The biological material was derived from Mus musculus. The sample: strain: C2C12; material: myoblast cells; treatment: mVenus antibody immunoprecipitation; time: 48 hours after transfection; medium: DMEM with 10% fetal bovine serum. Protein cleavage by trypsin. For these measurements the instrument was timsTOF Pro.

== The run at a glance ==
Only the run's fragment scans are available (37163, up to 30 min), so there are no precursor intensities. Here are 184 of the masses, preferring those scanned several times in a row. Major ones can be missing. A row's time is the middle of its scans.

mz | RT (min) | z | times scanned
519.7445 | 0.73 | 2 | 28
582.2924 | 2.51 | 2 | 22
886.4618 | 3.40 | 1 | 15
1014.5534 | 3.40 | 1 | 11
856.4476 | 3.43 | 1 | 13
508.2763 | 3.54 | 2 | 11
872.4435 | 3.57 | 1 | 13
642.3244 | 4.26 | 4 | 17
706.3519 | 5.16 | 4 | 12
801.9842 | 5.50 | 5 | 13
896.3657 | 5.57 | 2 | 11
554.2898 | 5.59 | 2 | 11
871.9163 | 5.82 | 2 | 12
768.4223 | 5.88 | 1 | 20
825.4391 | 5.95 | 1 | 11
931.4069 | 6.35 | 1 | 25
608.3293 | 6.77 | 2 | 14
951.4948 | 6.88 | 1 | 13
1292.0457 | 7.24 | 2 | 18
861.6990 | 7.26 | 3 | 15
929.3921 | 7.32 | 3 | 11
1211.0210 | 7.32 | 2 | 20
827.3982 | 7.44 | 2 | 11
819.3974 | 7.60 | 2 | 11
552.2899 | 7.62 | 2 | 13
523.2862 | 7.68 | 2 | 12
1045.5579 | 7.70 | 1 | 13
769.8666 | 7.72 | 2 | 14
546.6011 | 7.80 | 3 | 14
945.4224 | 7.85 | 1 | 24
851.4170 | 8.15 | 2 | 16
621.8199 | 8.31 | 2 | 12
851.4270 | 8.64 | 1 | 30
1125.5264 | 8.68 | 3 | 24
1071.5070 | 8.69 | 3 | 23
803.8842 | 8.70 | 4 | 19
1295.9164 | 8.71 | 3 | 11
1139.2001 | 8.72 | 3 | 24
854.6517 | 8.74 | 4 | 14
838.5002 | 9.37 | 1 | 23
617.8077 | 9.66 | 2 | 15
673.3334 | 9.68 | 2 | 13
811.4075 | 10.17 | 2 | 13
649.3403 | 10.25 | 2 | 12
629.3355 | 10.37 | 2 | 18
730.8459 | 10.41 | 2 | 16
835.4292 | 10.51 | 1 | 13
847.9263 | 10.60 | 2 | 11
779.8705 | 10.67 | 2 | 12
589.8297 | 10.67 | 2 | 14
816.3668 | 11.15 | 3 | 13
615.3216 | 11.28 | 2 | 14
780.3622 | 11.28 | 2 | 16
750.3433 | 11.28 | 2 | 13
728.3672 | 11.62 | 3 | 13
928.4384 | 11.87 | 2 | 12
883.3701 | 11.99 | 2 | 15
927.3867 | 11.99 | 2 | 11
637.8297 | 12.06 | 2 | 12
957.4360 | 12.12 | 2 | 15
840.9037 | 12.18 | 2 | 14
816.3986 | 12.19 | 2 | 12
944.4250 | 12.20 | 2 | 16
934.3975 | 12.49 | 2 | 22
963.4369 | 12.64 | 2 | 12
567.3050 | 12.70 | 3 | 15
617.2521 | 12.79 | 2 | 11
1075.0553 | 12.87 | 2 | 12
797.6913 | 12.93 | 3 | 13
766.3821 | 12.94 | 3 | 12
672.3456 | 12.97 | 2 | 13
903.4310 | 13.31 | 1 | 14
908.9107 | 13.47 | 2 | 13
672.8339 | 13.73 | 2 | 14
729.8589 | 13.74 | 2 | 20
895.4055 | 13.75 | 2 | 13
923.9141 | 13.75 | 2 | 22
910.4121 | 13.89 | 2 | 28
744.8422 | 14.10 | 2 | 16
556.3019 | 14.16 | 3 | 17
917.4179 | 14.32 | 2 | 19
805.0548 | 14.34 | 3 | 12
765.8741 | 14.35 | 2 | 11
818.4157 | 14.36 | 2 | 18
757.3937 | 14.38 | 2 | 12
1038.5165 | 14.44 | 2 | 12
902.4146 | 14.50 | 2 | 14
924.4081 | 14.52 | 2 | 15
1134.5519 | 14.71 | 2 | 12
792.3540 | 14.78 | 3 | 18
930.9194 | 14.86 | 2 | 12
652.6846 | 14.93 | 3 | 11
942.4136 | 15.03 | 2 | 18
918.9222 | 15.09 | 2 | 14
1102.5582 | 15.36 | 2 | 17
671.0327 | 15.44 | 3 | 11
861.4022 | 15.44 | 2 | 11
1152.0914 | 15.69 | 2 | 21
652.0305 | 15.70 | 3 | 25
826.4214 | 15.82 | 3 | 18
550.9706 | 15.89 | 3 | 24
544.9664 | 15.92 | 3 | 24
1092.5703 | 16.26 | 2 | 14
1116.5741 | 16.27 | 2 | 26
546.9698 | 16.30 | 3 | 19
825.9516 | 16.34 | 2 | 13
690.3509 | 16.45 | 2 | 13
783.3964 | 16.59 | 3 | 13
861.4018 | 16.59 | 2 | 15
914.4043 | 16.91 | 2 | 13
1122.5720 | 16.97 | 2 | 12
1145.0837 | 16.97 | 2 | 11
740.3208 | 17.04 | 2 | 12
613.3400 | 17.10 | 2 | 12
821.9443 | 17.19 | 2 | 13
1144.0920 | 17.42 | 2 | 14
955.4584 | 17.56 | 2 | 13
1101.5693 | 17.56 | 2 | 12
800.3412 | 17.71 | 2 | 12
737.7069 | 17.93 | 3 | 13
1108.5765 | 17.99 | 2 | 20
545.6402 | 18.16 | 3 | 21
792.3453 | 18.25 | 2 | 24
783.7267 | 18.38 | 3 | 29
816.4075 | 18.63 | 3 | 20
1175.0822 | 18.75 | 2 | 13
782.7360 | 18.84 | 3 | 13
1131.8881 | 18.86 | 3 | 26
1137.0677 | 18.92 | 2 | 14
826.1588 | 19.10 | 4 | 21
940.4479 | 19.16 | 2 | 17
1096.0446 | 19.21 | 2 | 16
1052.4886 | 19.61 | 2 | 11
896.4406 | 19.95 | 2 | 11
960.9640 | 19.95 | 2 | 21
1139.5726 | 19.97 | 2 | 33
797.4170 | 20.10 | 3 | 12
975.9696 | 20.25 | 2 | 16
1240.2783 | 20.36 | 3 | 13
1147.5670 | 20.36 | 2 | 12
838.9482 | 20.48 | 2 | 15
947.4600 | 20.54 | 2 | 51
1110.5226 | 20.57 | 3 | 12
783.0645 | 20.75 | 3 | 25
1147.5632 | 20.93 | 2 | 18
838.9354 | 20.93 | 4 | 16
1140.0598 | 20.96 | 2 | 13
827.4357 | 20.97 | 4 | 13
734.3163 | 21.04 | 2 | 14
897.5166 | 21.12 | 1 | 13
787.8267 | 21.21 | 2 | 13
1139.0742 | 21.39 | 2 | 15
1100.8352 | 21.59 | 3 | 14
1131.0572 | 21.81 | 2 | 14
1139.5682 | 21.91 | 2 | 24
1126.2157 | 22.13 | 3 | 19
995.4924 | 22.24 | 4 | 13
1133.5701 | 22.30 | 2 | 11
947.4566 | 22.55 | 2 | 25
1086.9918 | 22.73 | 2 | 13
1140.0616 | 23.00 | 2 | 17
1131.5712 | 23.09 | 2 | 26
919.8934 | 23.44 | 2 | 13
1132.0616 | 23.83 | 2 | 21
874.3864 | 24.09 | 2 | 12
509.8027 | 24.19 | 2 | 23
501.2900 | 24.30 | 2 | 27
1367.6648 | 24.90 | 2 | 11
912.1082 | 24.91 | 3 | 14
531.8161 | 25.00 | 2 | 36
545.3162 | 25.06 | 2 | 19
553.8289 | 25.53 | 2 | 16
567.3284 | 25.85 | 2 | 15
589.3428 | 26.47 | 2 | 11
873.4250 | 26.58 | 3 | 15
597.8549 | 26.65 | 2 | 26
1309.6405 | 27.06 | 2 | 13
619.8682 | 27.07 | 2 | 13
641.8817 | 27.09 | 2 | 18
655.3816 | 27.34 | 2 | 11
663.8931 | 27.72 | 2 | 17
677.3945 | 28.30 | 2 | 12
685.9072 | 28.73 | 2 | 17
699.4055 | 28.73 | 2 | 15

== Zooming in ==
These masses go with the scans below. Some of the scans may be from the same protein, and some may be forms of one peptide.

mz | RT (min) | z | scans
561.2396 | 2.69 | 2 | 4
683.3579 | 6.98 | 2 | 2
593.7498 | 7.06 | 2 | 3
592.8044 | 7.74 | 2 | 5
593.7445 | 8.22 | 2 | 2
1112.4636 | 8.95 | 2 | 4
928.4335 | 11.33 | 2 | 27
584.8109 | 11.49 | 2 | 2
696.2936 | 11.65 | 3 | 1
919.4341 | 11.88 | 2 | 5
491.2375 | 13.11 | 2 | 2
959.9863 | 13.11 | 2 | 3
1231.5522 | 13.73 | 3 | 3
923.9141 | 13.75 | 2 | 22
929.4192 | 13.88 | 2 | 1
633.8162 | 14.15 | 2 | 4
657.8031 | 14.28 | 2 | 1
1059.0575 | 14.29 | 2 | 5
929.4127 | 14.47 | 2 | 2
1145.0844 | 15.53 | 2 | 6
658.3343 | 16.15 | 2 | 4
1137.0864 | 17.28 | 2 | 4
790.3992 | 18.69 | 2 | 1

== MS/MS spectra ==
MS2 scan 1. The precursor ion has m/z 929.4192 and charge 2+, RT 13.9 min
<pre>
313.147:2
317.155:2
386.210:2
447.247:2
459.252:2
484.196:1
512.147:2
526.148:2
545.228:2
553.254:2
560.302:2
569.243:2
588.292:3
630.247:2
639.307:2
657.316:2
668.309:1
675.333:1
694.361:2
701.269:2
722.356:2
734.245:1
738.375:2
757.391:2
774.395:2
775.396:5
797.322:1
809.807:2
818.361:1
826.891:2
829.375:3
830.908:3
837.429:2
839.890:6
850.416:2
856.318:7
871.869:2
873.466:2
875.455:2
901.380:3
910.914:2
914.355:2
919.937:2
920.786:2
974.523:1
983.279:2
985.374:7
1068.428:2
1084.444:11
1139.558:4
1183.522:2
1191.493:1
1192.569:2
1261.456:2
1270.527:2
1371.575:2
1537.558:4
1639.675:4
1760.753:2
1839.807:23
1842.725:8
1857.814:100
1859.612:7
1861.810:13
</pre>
Peak annotations:
y7	856.32
y8	985.37
y9	1084.44
y10	1183.52
y11	1270.53
y12	1371.58
y15++	829.38
b4	386.21
b6	588.29
b7	675.33
b8	774.40
b9	873.47
y15-H2O	1639.68
b7-H2O	657.32
a6	560.30
Best hit: VTQGTTSVVQ[Deamidated]SFN[Deamidated]RGDC[Carbamidomethyl], probable

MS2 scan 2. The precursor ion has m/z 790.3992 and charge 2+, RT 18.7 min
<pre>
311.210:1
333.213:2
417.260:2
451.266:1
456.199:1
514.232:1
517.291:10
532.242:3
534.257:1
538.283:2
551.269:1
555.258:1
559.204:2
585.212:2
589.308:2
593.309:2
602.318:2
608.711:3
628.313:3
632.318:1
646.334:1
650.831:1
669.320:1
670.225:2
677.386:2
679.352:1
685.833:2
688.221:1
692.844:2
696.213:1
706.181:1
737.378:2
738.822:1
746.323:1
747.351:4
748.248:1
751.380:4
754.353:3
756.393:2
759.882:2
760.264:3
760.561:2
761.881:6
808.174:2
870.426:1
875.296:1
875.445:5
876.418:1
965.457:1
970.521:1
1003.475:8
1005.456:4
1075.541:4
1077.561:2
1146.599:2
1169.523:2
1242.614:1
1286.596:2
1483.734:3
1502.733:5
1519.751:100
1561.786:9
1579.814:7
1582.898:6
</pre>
Peak annotations: no assignments
Best hit: no confident match

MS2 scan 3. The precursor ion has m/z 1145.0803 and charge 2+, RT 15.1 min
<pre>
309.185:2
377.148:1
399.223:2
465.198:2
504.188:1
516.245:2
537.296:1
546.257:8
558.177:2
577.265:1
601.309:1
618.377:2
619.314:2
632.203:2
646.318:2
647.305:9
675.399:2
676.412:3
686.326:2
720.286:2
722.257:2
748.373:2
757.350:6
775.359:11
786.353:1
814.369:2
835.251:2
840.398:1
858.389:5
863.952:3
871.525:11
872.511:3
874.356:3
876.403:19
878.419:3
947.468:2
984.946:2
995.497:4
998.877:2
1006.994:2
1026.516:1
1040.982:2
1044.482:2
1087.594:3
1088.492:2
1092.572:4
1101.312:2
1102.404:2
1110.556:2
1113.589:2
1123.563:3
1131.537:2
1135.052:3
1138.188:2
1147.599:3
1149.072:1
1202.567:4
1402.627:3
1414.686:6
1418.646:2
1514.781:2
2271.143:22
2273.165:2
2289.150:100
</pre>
Peak annotations:
y6	618.38
y7	675.40
y9	871.53
y11	1087.59
y16	1514.78
y20++	995.50
b4	399.22
b5	546.26
b6	647.31
b7	775.36
b8	876.40
b11	1131.54
b12	1202.57
b14	1418.65
y18-NH3++	863.95
b7-H2O	757.35
b8-H2O	858.39
parent	2289.15
int(M[Oxidation]TQ)	377.15
Best hit: ADIVM[Oxidation]TQTPASASEPVGGTVTIK, favoured

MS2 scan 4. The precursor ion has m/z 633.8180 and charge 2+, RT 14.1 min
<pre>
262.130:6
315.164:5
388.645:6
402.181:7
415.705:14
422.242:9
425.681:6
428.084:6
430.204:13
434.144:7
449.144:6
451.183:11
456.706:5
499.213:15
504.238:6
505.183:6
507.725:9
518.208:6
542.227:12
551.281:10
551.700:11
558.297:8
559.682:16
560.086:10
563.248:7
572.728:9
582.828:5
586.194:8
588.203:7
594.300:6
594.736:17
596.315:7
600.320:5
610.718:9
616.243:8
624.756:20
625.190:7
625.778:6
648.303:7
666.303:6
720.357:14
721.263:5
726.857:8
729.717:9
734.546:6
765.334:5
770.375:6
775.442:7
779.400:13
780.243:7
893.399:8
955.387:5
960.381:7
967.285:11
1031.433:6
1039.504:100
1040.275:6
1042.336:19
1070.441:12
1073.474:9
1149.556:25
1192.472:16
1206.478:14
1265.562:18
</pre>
Peak annotations:
y3	422.24
y4	551.28
y5	666.30
y6	779.40
y8	1039.50
y5-H2O	648.30
y9-H2O	1149.56
Best hit: VQPYLDEFQK, probable

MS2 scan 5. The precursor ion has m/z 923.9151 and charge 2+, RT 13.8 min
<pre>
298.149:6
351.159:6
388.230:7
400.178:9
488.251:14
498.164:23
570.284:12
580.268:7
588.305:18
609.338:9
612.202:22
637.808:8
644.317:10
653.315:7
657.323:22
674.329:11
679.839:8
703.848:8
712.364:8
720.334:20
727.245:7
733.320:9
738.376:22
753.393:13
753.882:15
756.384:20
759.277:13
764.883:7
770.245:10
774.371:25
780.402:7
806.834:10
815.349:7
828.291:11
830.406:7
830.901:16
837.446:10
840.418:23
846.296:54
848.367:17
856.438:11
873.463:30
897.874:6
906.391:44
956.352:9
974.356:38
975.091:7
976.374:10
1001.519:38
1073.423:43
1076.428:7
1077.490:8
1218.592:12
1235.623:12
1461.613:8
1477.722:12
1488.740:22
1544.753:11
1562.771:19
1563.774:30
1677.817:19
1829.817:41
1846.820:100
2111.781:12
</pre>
Compared with scan 1, the neutral mass is about 11.01 Da lighter. Shared peaks include scan 1's b6 and b9. Shifted by that mass: scan 1's y8 to 974.36, y9 to 1073.42.
Peak annotations:
y4	498.16
y5	612.20
y6	759.28
y7	846.30
y8	974.36
y9	1073.42
y13	1461.61
b6	588.31
b9	873.46
b10	1001.52
b12	1235.62
b14++	753.39
b15	1562.77
b16	1677.82
y7-H2O	828.29
y8-H2O	956.35
y15-NH3++	815.35
b6-H2O	570.28
b7-H2O	657.32
b8-H2O	756.38
b9-NH3	856.44
b12-NH3	1218.59
b14-NH3	1488.74
b15-H2O	1544.75
b16-H2O++	830.41
b16-NH3++	830.90
parent	1846.82
b15 M+1	1563.77
Best hit: VTQGTTSVVQSFNRGDC[Trioxidation], probable

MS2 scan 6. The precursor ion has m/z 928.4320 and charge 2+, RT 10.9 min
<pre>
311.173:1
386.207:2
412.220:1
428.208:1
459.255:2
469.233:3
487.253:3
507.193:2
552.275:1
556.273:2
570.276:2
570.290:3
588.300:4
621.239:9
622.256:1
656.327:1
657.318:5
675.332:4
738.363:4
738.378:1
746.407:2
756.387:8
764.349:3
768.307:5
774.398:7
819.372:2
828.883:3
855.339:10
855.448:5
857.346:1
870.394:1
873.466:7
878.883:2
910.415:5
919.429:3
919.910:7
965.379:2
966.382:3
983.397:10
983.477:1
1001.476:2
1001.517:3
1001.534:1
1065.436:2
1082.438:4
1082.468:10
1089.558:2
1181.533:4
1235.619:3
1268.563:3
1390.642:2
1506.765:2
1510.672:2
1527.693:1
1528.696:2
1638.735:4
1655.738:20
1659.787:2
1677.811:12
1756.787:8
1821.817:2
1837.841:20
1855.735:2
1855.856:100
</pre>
Against scan 1, the neutral mass is about 1.97 Da lighter. The peaks in common include that scan's b4, b6, b7, b8 and b9. Shifted by that mass: that scan's y8 to 983.40, y9 to 1082.47, y10 to 1181.53, y11 to 1268.56.
Peak annotations:
y4	507.19
y5	621.24
y6	768.31
y7	855.34
y8	983.40
y9	1082.47
y10	1181.53
y11	1268.56
y14	1527.69
y14++	764.35
y15	1655.74
y16	1756.79
b4	386.21
b5	487.25
b6	588.30
b7	675.33
b8	774.40
b9	873.47
b10	1001.53
b12	1235.62
b16	1677.81
y8-H2O	965.38
y8-NH3	966.38
y9-NH3	1065.44
y14-NH3	1510.67
y15-NH3	1638.74
y15-H2O++	819.37
y16-NH3++	870.39
b3-H2O	311.17
b5-H2O	469.23
b6-H2O	570.29
b7-H2O	657.32
b8-H2O	756.39
b9-H2O	855.45
b16-H2O	1659.79
a5	459.26
a8	746.41
parent-H2O++	919.43
parent-NH3++	919.91
parent	1855.86
y14 M+1	1528.70
Best hit: VTQGTTSVVQSFNRGDC[Carbamidomethyl], secure

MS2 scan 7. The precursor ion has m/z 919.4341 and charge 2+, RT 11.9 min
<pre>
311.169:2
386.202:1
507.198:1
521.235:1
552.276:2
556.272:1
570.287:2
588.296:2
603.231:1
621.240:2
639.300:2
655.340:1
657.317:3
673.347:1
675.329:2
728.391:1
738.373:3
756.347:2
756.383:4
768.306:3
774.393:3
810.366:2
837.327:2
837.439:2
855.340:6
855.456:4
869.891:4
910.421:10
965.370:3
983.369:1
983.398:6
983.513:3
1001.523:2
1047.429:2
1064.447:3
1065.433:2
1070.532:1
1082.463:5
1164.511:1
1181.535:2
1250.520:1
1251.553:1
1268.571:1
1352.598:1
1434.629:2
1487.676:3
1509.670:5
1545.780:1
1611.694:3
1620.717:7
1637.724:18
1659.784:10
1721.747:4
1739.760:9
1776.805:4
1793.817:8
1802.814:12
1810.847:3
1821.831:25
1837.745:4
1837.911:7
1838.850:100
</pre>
Relative to scan 6, the neutral mass is about 18.00 Da lighter. Shared peaks include that scan's y4, y5, y6, y7, y8, y9, y10 and y11. Moved by the same mass: that scan's b9 to 855.46, y14 to 1509.67, y15 to 1637.72.
Peak annotations:
y4	507.20
y5	621.24
y6	768.31
y7	855.34
y8	983.40
y9	1082.46
y10	1181.54
y11	1268.57
y14	1509.67
y15	1637.72
y16++	869.89
b4	386.20
b6	570.29
b7	657.32
b8	756.38
b9	855.46
b10	983.51
b11	1070.53
y5-H2O	603.23
y7-H2O	837.33
y9-H2O	1064.45
y9-NH3	1065.43
y10-NH3	1164.51
y12-NH3	1352.60
y13-H2O	1434.63
y15-NH3	1620.72
y15-H2O++	810.37
y16-NH3	1721.75
b3-H2O	311.17
b6-H2O	552.28
b7-H2O	639.30
b8-H2O	738.37
b9-H2O	837.44
a8	728.39
parent-H2O++	910.42
Best hit: VTQGT[Dehydrated]TSVVQSFNRGDC[Carbamidomethyl], uncertain; VTQGTT[Dehydrated]SVVQSFNRGDC[Carbamidomethyl], outside chance

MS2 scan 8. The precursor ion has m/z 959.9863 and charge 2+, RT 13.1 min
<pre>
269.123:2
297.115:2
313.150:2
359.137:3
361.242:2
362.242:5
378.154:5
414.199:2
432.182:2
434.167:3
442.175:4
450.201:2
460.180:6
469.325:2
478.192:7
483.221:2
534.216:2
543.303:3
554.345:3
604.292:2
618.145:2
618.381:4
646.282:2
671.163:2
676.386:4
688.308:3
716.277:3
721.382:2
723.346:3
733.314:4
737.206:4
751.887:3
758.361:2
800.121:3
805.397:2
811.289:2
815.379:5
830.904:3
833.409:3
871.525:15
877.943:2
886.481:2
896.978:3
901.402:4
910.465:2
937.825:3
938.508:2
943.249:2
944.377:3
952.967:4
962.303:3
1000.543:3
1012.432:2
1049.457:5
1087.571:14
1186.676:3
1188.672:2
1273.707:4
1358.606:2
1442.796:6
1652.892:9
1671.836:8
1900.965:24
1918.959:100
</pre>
Peak annotations:
y3	361.24
y6	618.38
y9	871.53
y12	1186.68
y13	1273.71
y18++	886.48
b4	478.19
b6	646.28
b7	733.31
b14	1358.61
y17-H2O	1652.89
b3-CH4SO	313.15
b3-H2O	359.14
b4-CH4SO	414.20
b4-H2O	460.18
b9-H2O	901.40
a4	450.20
parent	1918.96
Best hit: M[Oxidation]TQTPASVSEPVGGTVTIK, probable

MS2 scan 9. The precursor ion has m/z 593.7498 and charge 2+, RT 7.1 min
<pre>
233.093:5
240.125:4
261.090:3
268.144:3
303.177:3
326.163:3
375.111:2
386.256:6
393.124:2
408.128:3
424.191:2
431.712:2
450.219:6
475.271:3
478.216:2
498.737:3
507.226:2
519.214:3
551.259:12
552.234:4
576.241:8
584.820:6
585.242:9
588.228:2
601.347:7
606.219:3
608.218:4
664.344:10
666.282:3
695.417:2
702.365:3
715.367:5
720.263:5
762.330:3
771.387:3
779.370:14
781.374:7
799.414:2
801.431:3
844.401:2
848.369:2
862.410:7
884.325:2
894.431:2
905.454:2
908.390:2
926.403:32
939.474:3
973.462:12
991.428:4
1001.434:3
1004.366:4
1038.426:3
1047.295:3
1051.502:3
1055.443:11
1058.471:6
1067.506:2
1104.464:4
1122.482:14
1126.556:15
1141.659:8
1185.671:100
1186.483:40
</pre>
Peak annotations:
y2	303.18
y3	450.22
y4	551.26
y5	664.34
y6	779.37
y7	926.40
y8	1055.44
b2	261.09
b3	408.13
b7	884.33
y6-CH4SO	715.37
y7-CH4SO	862.41
y7-H2O	908.39
y8-NH3	1038.43
a2	233.09
parent-NH3++	585.24
parent	1186.48
Best hit: MEM[Oxidation]DLTM[Oxidation]QR, secure

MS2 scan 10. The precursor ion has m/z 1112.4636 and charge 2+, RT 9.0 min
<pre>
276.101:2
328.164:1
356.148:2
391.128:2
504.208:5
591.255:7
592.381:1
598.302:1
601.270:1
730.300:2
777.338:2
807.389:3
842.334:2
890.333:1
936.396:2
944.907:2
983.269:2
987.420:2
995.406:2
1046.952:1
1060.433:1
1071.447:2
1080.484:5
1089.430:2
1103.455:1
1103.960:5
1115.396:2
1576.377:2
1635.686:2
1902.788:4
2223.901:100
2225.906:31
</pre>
Peak annotations:
y6	591.26
y8	777.34
b2	276.10
b3	391.13
b4	504.21
b5	601.27
b6	730.30
b9	1089.43
b17	1902.79
b18++	995.41
b7-NH3	842.33
b9-H2O	1071.45
parent-H2O++	1103.46
parent-NH3++	1103.96
parent	2223.90
Best hit: M[Oxidation]QDIPEETESRDGEPTASES, secure

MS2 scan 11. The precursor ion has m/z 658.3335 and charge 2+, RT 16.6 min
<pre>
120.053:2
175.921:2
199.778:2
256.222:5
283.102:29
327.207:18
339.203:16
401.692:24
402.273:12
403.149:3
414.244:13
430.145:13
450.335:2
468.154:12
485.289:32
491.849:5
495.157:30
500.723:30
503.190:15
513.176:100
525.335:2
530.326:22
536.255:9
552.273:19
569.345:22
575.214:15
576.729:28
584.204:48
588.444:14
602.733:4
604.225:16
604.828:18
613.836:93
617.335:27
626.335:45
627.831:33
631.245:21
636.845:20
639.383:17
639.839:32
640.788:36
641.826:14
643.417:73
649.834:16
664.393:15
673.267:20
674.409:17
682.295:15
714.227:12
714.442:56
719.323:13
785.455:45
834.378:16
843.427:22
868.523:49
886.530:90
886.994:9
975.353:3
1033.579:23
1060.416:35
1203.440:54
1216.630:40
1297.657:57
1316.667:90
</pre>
Peak annotations:
y4	402.27
y5	530.33
y6	643.42
y7	714.44
y9	886.53
y10	1033.58
b3	283.10
b4	430.15
b7	673.27
y9-H2O	868.52
b5-H2O	513.18
b6-H2O	584.20
parent-NH3++	649.83
Best hit: [Gln->pyro-Glu]-QGNM[Oxidation]TAALQAALK, secure

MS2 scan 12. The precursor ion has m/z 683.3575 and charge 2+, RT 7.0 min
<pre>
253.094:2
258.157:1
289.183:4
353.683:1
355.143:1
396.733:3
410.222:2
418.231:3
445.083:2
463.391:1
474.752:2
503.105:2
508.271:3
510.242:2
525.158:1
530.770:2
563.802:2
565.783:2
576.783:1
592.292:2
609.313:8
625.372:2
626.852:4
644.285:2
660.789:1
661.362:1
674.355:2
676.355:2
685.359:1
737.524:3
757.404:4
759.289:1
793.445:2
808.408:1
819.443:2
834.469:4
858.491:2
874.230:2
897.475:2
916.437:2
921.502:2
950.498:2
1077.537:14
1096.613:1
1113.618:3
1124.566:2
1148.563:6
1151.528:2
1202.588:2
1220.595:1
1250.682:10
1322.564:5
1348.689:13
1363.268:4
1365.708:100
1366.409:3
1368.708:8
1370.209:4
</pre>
Peak annotations:
y3	289.18
y4	418.23
y7	757.40
y10	1113.62
y11	1250.68
b2	253.09
b4	510.24
b5	609.31
b6++	353.68
b7	819.44
b7++	410.22
b8++	474.75
b9	1077.54
b10	1148.56
y10-NH3	1096.61
b5-NH3	592.29
b10-H2O++	565.78
b11-NH3	1202.59
parent-H2O++	674.36
parent	1365.71
Best hit: DHTRVPIEEAAK, secure

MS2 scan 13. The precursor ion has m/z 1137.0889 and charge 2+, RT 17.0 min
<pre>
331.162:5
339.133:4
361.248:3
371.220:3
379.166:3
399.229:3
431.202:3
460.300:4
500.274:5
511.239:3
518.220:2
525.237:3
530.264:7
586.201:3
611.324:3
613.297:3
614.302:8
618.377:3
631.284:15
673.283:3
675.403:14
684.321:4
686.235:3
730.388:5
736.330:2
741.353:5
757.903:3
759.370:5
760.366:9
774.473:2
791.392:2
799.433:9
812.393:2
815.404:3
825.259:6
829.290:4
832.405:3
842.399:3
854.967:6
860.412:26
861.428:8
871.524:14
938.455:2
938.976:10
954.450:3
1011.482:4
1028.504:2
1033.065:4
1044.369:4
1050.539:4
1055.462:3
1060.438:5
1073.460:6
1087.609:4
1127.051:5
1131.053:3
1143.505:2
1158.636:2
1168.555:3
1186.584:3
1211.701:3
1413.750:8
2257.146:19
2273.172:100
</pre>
Peak annotations:
y3	361.25
y6	618.38
y7	675.40
y8	774.47
y9	871.52
y11	1087.61
y12	1158.64
y15	1413.75
y16++	757.90
b4	399.23
b5	530.26
b7	759.37
b8	860.41
b10	1028.50
b12	1186.58
b6-H2O	613.30
b7-H2O	741.35
b8-H2O	842.40
b10-NH3	1011.48
b12-H2O	1168.56
parent	2273.17
int(TQT)	331.16
Best hit: ADIVMTQTPASASEPVGGTVTIK, favoured

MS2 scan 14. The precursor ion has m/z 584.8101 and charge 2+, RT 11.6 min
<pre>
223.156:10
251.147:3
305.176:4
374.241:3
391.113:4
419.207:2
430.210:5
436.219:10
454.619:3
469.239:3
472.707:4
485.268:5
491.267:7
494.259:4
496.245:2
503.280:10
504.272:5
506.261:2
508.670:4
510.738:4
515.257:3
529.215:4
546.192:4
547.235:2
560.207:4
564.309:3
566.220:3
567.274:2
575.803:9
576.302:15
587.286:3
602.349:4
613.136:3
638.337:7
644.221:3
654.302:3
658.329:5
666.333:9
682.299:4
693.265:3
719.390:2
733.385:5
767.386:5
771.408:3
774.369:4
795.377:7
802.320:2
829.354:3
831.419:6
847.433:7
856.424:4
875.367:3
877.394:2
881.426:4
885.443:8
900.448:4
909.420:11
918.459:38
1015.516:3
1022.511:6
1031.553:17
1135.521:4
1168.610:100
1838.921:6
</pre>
Peak annotations:
y3	374.24
y4	503.28
y5	602.35
y6	733.39
y7	847.43
y8	918.46
y9	1031.55
b2	251.15
b5	567.27
b6	666.33
b7	795.38
b8	909.42
b9	1022.51
y4-H2O	485.27
y8-H2O	900.45
b4-NH3	419.21
a2	223.16
a6	638.34
a7	767.39
a8	881.43
parent-H2O++	575.80
parent-NH3++	576.30
parent	1168.61
int(IANM)	430.21
Best hit: HIANMVENLK, secure

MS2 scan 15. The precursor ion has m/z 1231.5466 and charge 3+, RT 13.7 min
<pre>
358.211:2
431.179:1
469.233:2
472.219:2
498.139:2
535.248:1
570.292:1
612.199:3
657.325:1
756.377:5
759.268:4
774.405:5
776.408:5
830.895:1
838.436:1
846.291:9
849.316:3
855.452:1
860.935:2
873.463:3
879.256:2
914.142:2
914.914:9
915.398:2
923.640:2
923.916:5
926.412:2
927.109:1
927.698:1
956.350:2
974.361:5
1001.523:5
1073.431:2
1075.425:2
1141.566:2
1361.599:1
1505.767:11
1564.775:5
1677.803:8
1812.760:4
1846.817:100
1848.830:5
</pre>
Peak annotations:
b11	1361.60
b15	1846.82
b15++	923.92
b15-H2O++	914.91
b15-NH3++	915.40
int(VWGE)	472.22
Best hit: QKDC[Carbamidomethyl]VVVWGEC[Carbamidomethyl]NHSFHNC[Carbamidomethyl]C[Carbamidomethyl]MSLWVKQNNR, uncertain

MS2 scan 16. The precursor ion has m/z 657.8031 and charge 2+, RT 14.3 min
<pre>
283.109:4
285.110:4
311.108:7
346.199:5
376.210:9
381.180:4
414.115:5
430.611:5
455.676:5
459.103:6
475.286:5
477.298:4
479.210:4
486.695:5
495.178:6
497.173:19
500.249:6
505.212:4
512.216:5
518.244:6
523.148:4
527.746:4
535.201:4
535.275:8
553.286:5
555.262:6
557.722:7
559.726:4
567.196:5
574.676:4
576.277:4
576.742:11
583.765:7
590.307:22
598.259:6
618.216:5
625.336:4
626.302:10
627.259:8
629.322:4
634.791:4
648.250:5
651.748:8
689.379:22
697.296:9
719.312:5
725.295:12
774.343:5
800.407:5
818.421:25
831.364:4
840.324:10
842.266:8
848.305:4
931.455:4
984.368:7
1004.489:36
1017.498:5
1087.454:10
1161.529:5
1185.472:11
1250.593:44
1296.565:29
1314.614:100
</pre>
Peak annotations:
y4	475.29
y5	590.31
y6	689.38
y7	818.42
y8	1004.49
b2	311.11
b5	725.30
b6	840.32
y7-H2O	800.41
a2	283.11
a5	697.30
Best hit: M[Oxidation]YWEVDVTQK, secure

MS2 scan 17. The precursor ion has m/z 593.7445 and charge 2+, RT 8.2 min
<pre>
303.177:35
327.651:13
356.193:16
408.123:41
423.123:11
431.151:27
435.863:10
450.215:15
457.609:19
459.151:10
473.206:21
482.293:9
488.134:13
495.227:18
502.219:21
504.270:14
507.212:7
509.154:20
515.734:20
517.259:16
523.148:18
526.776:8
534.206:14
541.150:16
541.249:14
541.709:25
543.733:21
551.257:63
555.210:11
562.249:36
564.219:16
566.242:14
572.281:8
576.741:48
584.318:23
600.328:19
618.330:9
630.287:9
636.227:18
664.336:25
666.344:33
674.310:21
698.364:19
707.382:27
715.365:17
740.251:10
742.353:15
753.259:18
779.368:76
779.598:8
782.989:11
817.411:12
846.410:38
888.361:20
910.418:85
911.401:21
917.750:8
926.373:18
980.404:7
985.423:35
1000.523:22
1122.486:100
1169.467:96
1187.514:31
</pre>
The same precursor as scan 9. A modification may sit on another residue here, which would move the fragments between the two sites. The peaks in common include scan 9's b3, y2, y3, y4, y5 and y6.
Peak annotations:
y2	303.18
y3	450.22
y4	551.26
y5	664.34
y6	779.37
y7	910.42
b3	408.12
b4	523.15
b5	636.23
y6-CH4SO	715.37
y7-CH4SO	846.41
b4-CH4SO	459.15
Best hit: M[Oxidation]EMDLTM[Oxidation]QR, secure

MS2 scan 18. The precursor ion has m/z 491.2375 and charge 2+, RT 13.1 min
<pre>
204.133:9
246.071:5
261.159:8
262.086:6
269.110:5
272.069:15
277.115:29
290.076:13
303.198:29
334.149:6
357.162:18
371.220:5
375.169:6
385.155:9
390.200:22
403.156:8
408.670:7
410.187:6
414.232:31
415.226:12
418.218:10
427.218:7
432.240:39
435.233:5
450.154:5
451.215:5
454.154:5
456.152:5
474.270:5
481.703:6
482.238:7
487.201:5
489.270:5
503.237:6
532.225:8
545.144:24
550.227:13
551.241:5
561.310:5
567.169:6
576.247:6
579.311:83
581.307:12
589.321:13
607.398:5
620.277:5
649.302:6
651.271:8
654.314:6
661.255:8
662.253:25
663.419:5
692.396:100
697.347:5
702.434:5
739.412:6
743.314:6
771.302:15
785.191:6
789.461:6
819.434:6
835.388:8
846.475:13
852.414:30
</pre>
Peak annotations:
y2	204.13
y3	303.20
y4	432.24
y5	579.31
y6	692.40
y7	852.41
b2	290.08
b3	403.16
b4	550.23
y4-H2O	414.23
y4-NH3	415.23
y5-H2O	561.31
y7-NH3	835.39
b2-H2O	272.07
b3-H2O	385.16
b4-H2O	532.23
b5-H2O	661.26
a2	262.09
a3	375.17
parent-H2O++	482.24
int(IF)	261.16
int(FE)	277.12
int(IFE)	390.20
Best hit: EC[Carbamidomethyl]IFEVGK, secure

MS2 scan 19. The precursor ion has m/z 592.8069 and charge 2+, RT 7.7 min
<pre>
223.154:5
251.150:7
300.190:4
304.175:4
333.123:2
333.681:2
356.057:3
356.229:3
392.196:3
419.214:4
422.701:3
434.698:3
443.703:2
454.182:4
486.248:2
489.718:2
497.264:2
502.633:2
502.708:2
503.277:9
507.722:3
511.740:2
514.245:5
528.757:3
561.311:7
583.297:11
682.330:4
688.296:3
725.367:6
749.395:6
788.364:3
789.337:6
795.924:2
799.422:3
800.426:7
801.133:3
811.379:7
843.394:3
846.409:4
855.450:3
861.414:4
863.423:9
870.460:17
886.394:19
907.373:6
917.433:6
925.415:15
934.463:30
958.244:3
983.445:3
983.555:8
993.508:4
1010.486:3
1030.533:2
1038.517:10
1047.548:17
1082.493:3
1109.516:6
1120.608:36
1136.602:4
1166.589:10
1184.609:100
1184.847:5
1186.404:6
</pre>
Compared with scan 14, this peptide measures about 15.99 Da heavier. Shared peaks include that scan's b2 and y4. Shifted by that mass: that scan's b6 to 682.33, b7 to 811.38, b8 to 925.42, b9 to 1038.52, y6 to 749.40.
Peak annotations:
y4	503.28
y6	749.40
y7	863.42
y8	934.46
y9	1047.55
b2	251.15
b6	682.33
b7	811.38
b8	925.42
b9	1038.52
y3-H2O	356.23
y4-NH3	486.25
y7-NH3	846.41
y8-CH4SO	870.46
y8-NH3	917.43
y9-CH4SO	983.56
y9-NH3	1030.53
b3-H2O	304.18
b8-CH4SO	861.41
a2	223.15
parent	1184.61
int(ANM[Oxidation])	333.12
Best hit: HIANM[Oxidation]VENLK, secure

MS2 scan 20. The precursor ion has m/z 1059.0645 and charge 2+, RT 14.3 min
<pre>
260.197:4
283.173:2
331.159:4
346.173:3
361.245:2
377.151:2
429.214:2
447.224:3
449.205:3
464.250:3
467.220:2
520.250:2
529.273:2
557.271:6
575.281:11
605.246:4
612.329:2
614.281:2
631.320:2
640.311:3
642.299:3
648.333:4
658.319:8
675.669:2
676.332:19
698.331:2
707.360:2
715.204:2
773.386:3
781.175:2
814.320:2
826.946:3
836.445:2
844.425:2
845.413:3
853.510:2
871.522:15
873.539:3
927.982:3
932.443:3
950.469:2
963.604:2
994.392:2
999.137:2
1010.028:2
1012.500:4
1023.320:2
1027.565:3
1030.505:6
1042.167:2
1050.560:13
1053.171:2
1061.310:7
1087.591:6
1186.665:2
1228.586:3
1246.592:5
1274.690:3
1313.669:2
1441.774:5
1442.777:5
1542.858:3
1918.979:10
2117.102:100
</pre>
Relative to scan 8, this peptide measures about 198.16 Da heavier. Recurring here: scan 8's y3, y9 and y12. Shifted by that mass: scan 8's b4 to 676.33 (b6 here), b6 to 844.43 (b8 here).
Peak annotations:
y2	260.20
y3	361.25
y9	871.52
y11	1087.59
y12	1186.67
y15	1441.77
y16	1542.86
y19	1918.98
b3	346.17
b4	447.22
b5	575.28
b6	676.33
b7	773.39
b8	844.43
b10	1030.51
b12	1246.59
y9-H2O	853.51
y17-H2O++	826.95
b4-H2O	429.21
b5-H2O	557.27
b6-CH4SO	612.33
b6-H2O	658.32
b10-H2O	1012.50
b12-H2O	1228.59
a6	648.33
parent-NH3++	1050.56
parent	2117.10
int(TQT)	331.16
int(M[Oxidation]TQ)	377.15
y15 M+1	1442.78
Best hit: VVM[Oxidation]TQTPASVSEPVGGTVTIK, secure

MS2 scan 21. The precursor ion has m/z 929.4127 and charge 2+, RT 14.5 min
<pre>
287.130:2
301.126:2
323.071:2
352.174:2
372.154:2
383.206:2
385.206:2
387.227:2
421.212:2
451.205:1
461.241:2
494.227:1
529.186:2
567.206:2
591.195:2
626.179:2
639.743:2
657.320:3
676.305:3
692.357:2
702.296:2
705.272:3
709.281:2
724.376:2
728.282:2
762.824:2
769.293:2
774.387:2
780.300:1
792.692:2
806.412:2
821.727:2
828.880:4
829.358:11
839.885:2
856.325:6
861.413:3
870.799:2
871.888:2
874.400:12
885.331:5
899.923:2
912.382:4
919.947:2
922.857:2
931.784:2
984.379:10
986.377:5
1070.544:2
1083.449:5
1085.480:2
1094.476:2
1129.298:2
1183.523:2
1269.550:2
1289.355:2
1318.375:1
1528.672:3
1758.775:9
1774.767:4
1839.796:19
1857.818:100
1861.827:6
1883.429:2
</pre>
Peak annotations:
y6	769.29
y7	856.33
y8	984.38
y9	1083.45
y11	1269.55
y14	1528.67
b8	774.39
b7-H2O	657.32
b11-H2O	1070.54
Best hit: VTQGTTSVVQSFN[Deamidated]RGDC[Carbamidomethyl] selected as M+1, favoured; VTQ[Deamidated]GTTSVVQSFN[Deamidated]RGDC[Carbamidomethyl], outside chance

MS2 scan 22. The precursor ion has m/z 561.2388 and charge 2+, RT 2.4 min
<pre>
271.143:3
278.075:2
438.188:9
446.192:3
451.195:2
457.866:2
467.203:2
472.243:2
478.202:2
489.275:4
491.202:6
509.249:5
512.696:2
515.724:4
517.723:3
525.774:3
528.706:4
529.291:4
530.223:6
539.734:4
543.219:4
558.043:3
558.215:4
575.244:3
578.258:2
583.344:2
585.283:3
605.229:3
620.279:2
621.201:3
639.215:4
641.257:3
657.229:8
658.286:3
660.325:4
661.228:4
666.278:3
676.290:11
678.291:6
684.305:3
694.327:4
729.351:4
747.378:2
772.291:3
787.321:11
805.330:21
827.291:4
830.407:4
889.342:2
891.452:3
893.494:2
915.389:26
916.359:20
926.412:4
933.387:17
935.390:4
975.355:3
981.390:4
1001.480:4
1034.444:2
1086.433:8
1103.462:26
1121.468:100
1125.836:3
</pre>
Peak annotations:
y3	438.19
y4	575.24
y5	676.29
y6	805.33
y7	933.39
y7++	467.20
y8	1034.44
y8++	517.72
b4	446.19
b6	684.31
b8	975.36
y4-NH3	558.22
y5-H2O	658.29
y6-H2O	787.32
y7-H2O	915.39
y7-NH3	916.36
b6-H2O	666.28
b7-NH3	827.29
parent	1121.47
Best hit: STQETHC[Carbamidomethyl]MK, secure

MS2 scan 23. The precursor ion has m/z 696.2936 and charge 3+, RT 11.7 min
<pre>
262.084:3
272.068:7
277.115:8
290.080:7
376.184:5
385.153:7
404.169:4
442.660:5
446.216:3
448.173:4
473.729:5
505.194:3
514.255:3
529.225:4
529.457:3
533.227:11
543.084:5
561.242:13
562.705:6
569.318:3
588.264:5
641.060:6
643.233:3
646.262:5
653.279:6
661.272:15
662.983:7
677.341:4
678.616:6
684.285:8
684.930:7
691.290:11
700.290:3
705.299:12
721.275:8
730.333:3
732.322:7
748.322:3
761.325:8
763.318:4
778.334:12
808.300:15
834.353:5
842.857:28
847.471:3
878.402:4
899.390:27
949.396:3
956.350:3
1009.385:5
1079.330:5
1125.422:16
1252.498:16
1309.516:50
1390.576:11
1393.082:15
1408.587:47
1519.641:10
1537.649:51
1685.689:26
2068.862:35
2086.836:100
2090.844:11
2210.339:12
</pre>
Against scan 18, this peptide measures about 1105.40 Da heavier. Recurring here: that scan's b2. Moved by the same mass: that scan's y2 to 1309.52 (y12 here), y3 to 1408.59 (y13 here), y4 to 1537.65 (y14 here).
Peak annotations:
y4	561.24
y5	721.28
y6	808.30
y7++	448.17
y9	1009.39
y9++	505.19
y10++	562.71
y11	1252.50
y12	1309.52
y13	1408.59
y14	1537.65
y15++	842.86
y16++	899.39
y17+++	653.28
b2	290.08
b6	778.33
y12-H2O++	646.26
y13-H2O	1390.58
y14-H2O	1519.64
y15-NH3++	834.35
b2-H2O	272.07
b3-H2O	385.15
b5-H2O	661.27
b8-NH3++	473.73
b11-NH3++	588.26
a2	262.08
int(FE)	277.12
int(FEV)	376.18
Best hit: EC[Carbamidomethyl]IFEVGKN[Deamidated]GGSSC[Carbamidomethyl]PEC[Carbamidomethyl]R, secure

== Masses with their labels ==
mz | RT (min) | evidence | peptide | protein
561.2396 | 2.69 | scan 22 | STQETHC[Carbamidomethyl]MK | Trim21
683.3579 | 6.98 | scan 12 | DHTRVPIEEAAK | Trim21
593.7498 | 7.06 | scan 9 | MEM[Oxidation]DLTM[Oxidation]QR | Trim21
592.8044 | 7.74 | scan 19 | HIANM[Oxidation]VENLK | Trim21
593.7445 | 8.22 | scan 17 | M[Oxidation]EMDLTM[Oxidation]QR | Trim21
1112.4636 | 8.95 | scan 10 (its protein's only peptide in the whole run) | M[Oxidation]QDIPEETESRDGEPTASES | Arhgef2 (rests on one peptide)
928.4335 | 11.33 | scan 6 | VTQGTTSVVQSFNRGDC[Carbamidomethyl] | -
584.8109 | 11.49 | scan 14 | HIANMVENLK | Trim21
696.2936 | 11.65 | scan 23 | EC[Carbamidomethyl]IFEVGKN[Deamidated]GGSSC[Carbamidomethyl]PEC[Carbamidomethyl]R | Trim21
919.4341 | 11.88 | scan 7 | VTQGT[Dehydrated]TSVVQSFNRGDC[Carbamidomethyl] (site uncertain) | -
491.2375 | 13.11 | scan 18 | EC[Carbamidomethyl]IFEVGK | Trim21
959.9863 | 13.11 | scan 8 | M[Oxidation]TQTPASVSEPVGGTVTIK | -
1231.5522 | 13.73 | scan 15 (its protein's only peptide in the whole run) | QKDC[Carbamidomethyl]VVVWGEC[Carbamidomethyl]NHSFHNC[Carbamidomethyl]C[Carbamidomethyl]MSLWVKQNNR (uncertain) | Rnf7l, if the peptide is right (rests on one peptide)
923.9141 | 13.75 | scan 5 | VTQGTTSVVQSFNRGDC[Trioxidation] | -
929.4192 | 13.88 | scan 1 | VTQGTTSVVQ[Deamidated]SFN[Deamidated]RGDC[Carbamidomethyl] | -
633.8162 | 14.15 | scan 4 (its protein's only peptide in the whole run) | VQPYLDEFQK | Apoa1 (rests on one peptide)
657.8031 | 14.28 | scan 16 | M[Oxidation]YWEVDVTQK | Trim21
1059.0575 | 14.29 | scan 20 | VVM[Oxidation]TQTPASVSEPVGGTVTIK | -
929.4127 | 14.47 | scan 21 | VTQGTTSVVQSFN[Deamidated]RGDC[Carbamidomethyl] selected as M+1 (uncertain) | -
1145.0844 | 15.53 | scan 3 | ADIVM[Oxidation]TQTPASASEPVGGTVTIK (uncertain) | -
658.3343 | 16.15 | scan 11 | [Gln->pyro-Glu]-QGNM[Oxidation]TAALQAALK | Arpc5
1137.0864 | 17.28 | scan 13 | ADIVMTQTPASASEPVGGTVTIK (uncertain) | -
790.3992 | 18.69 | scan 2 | not assigned | -

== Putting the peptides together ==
- Scans 9, 12, 14, 16, 17, 18, 19, 22 and 23: 7 peptides of E3 ubiquitin-protein ligase TRIM21 (Trim21, Q62191). These scans cover residues 42-59, 72-81, 90-98, 126-137, 160-168 and 346-355 of its 470 residues.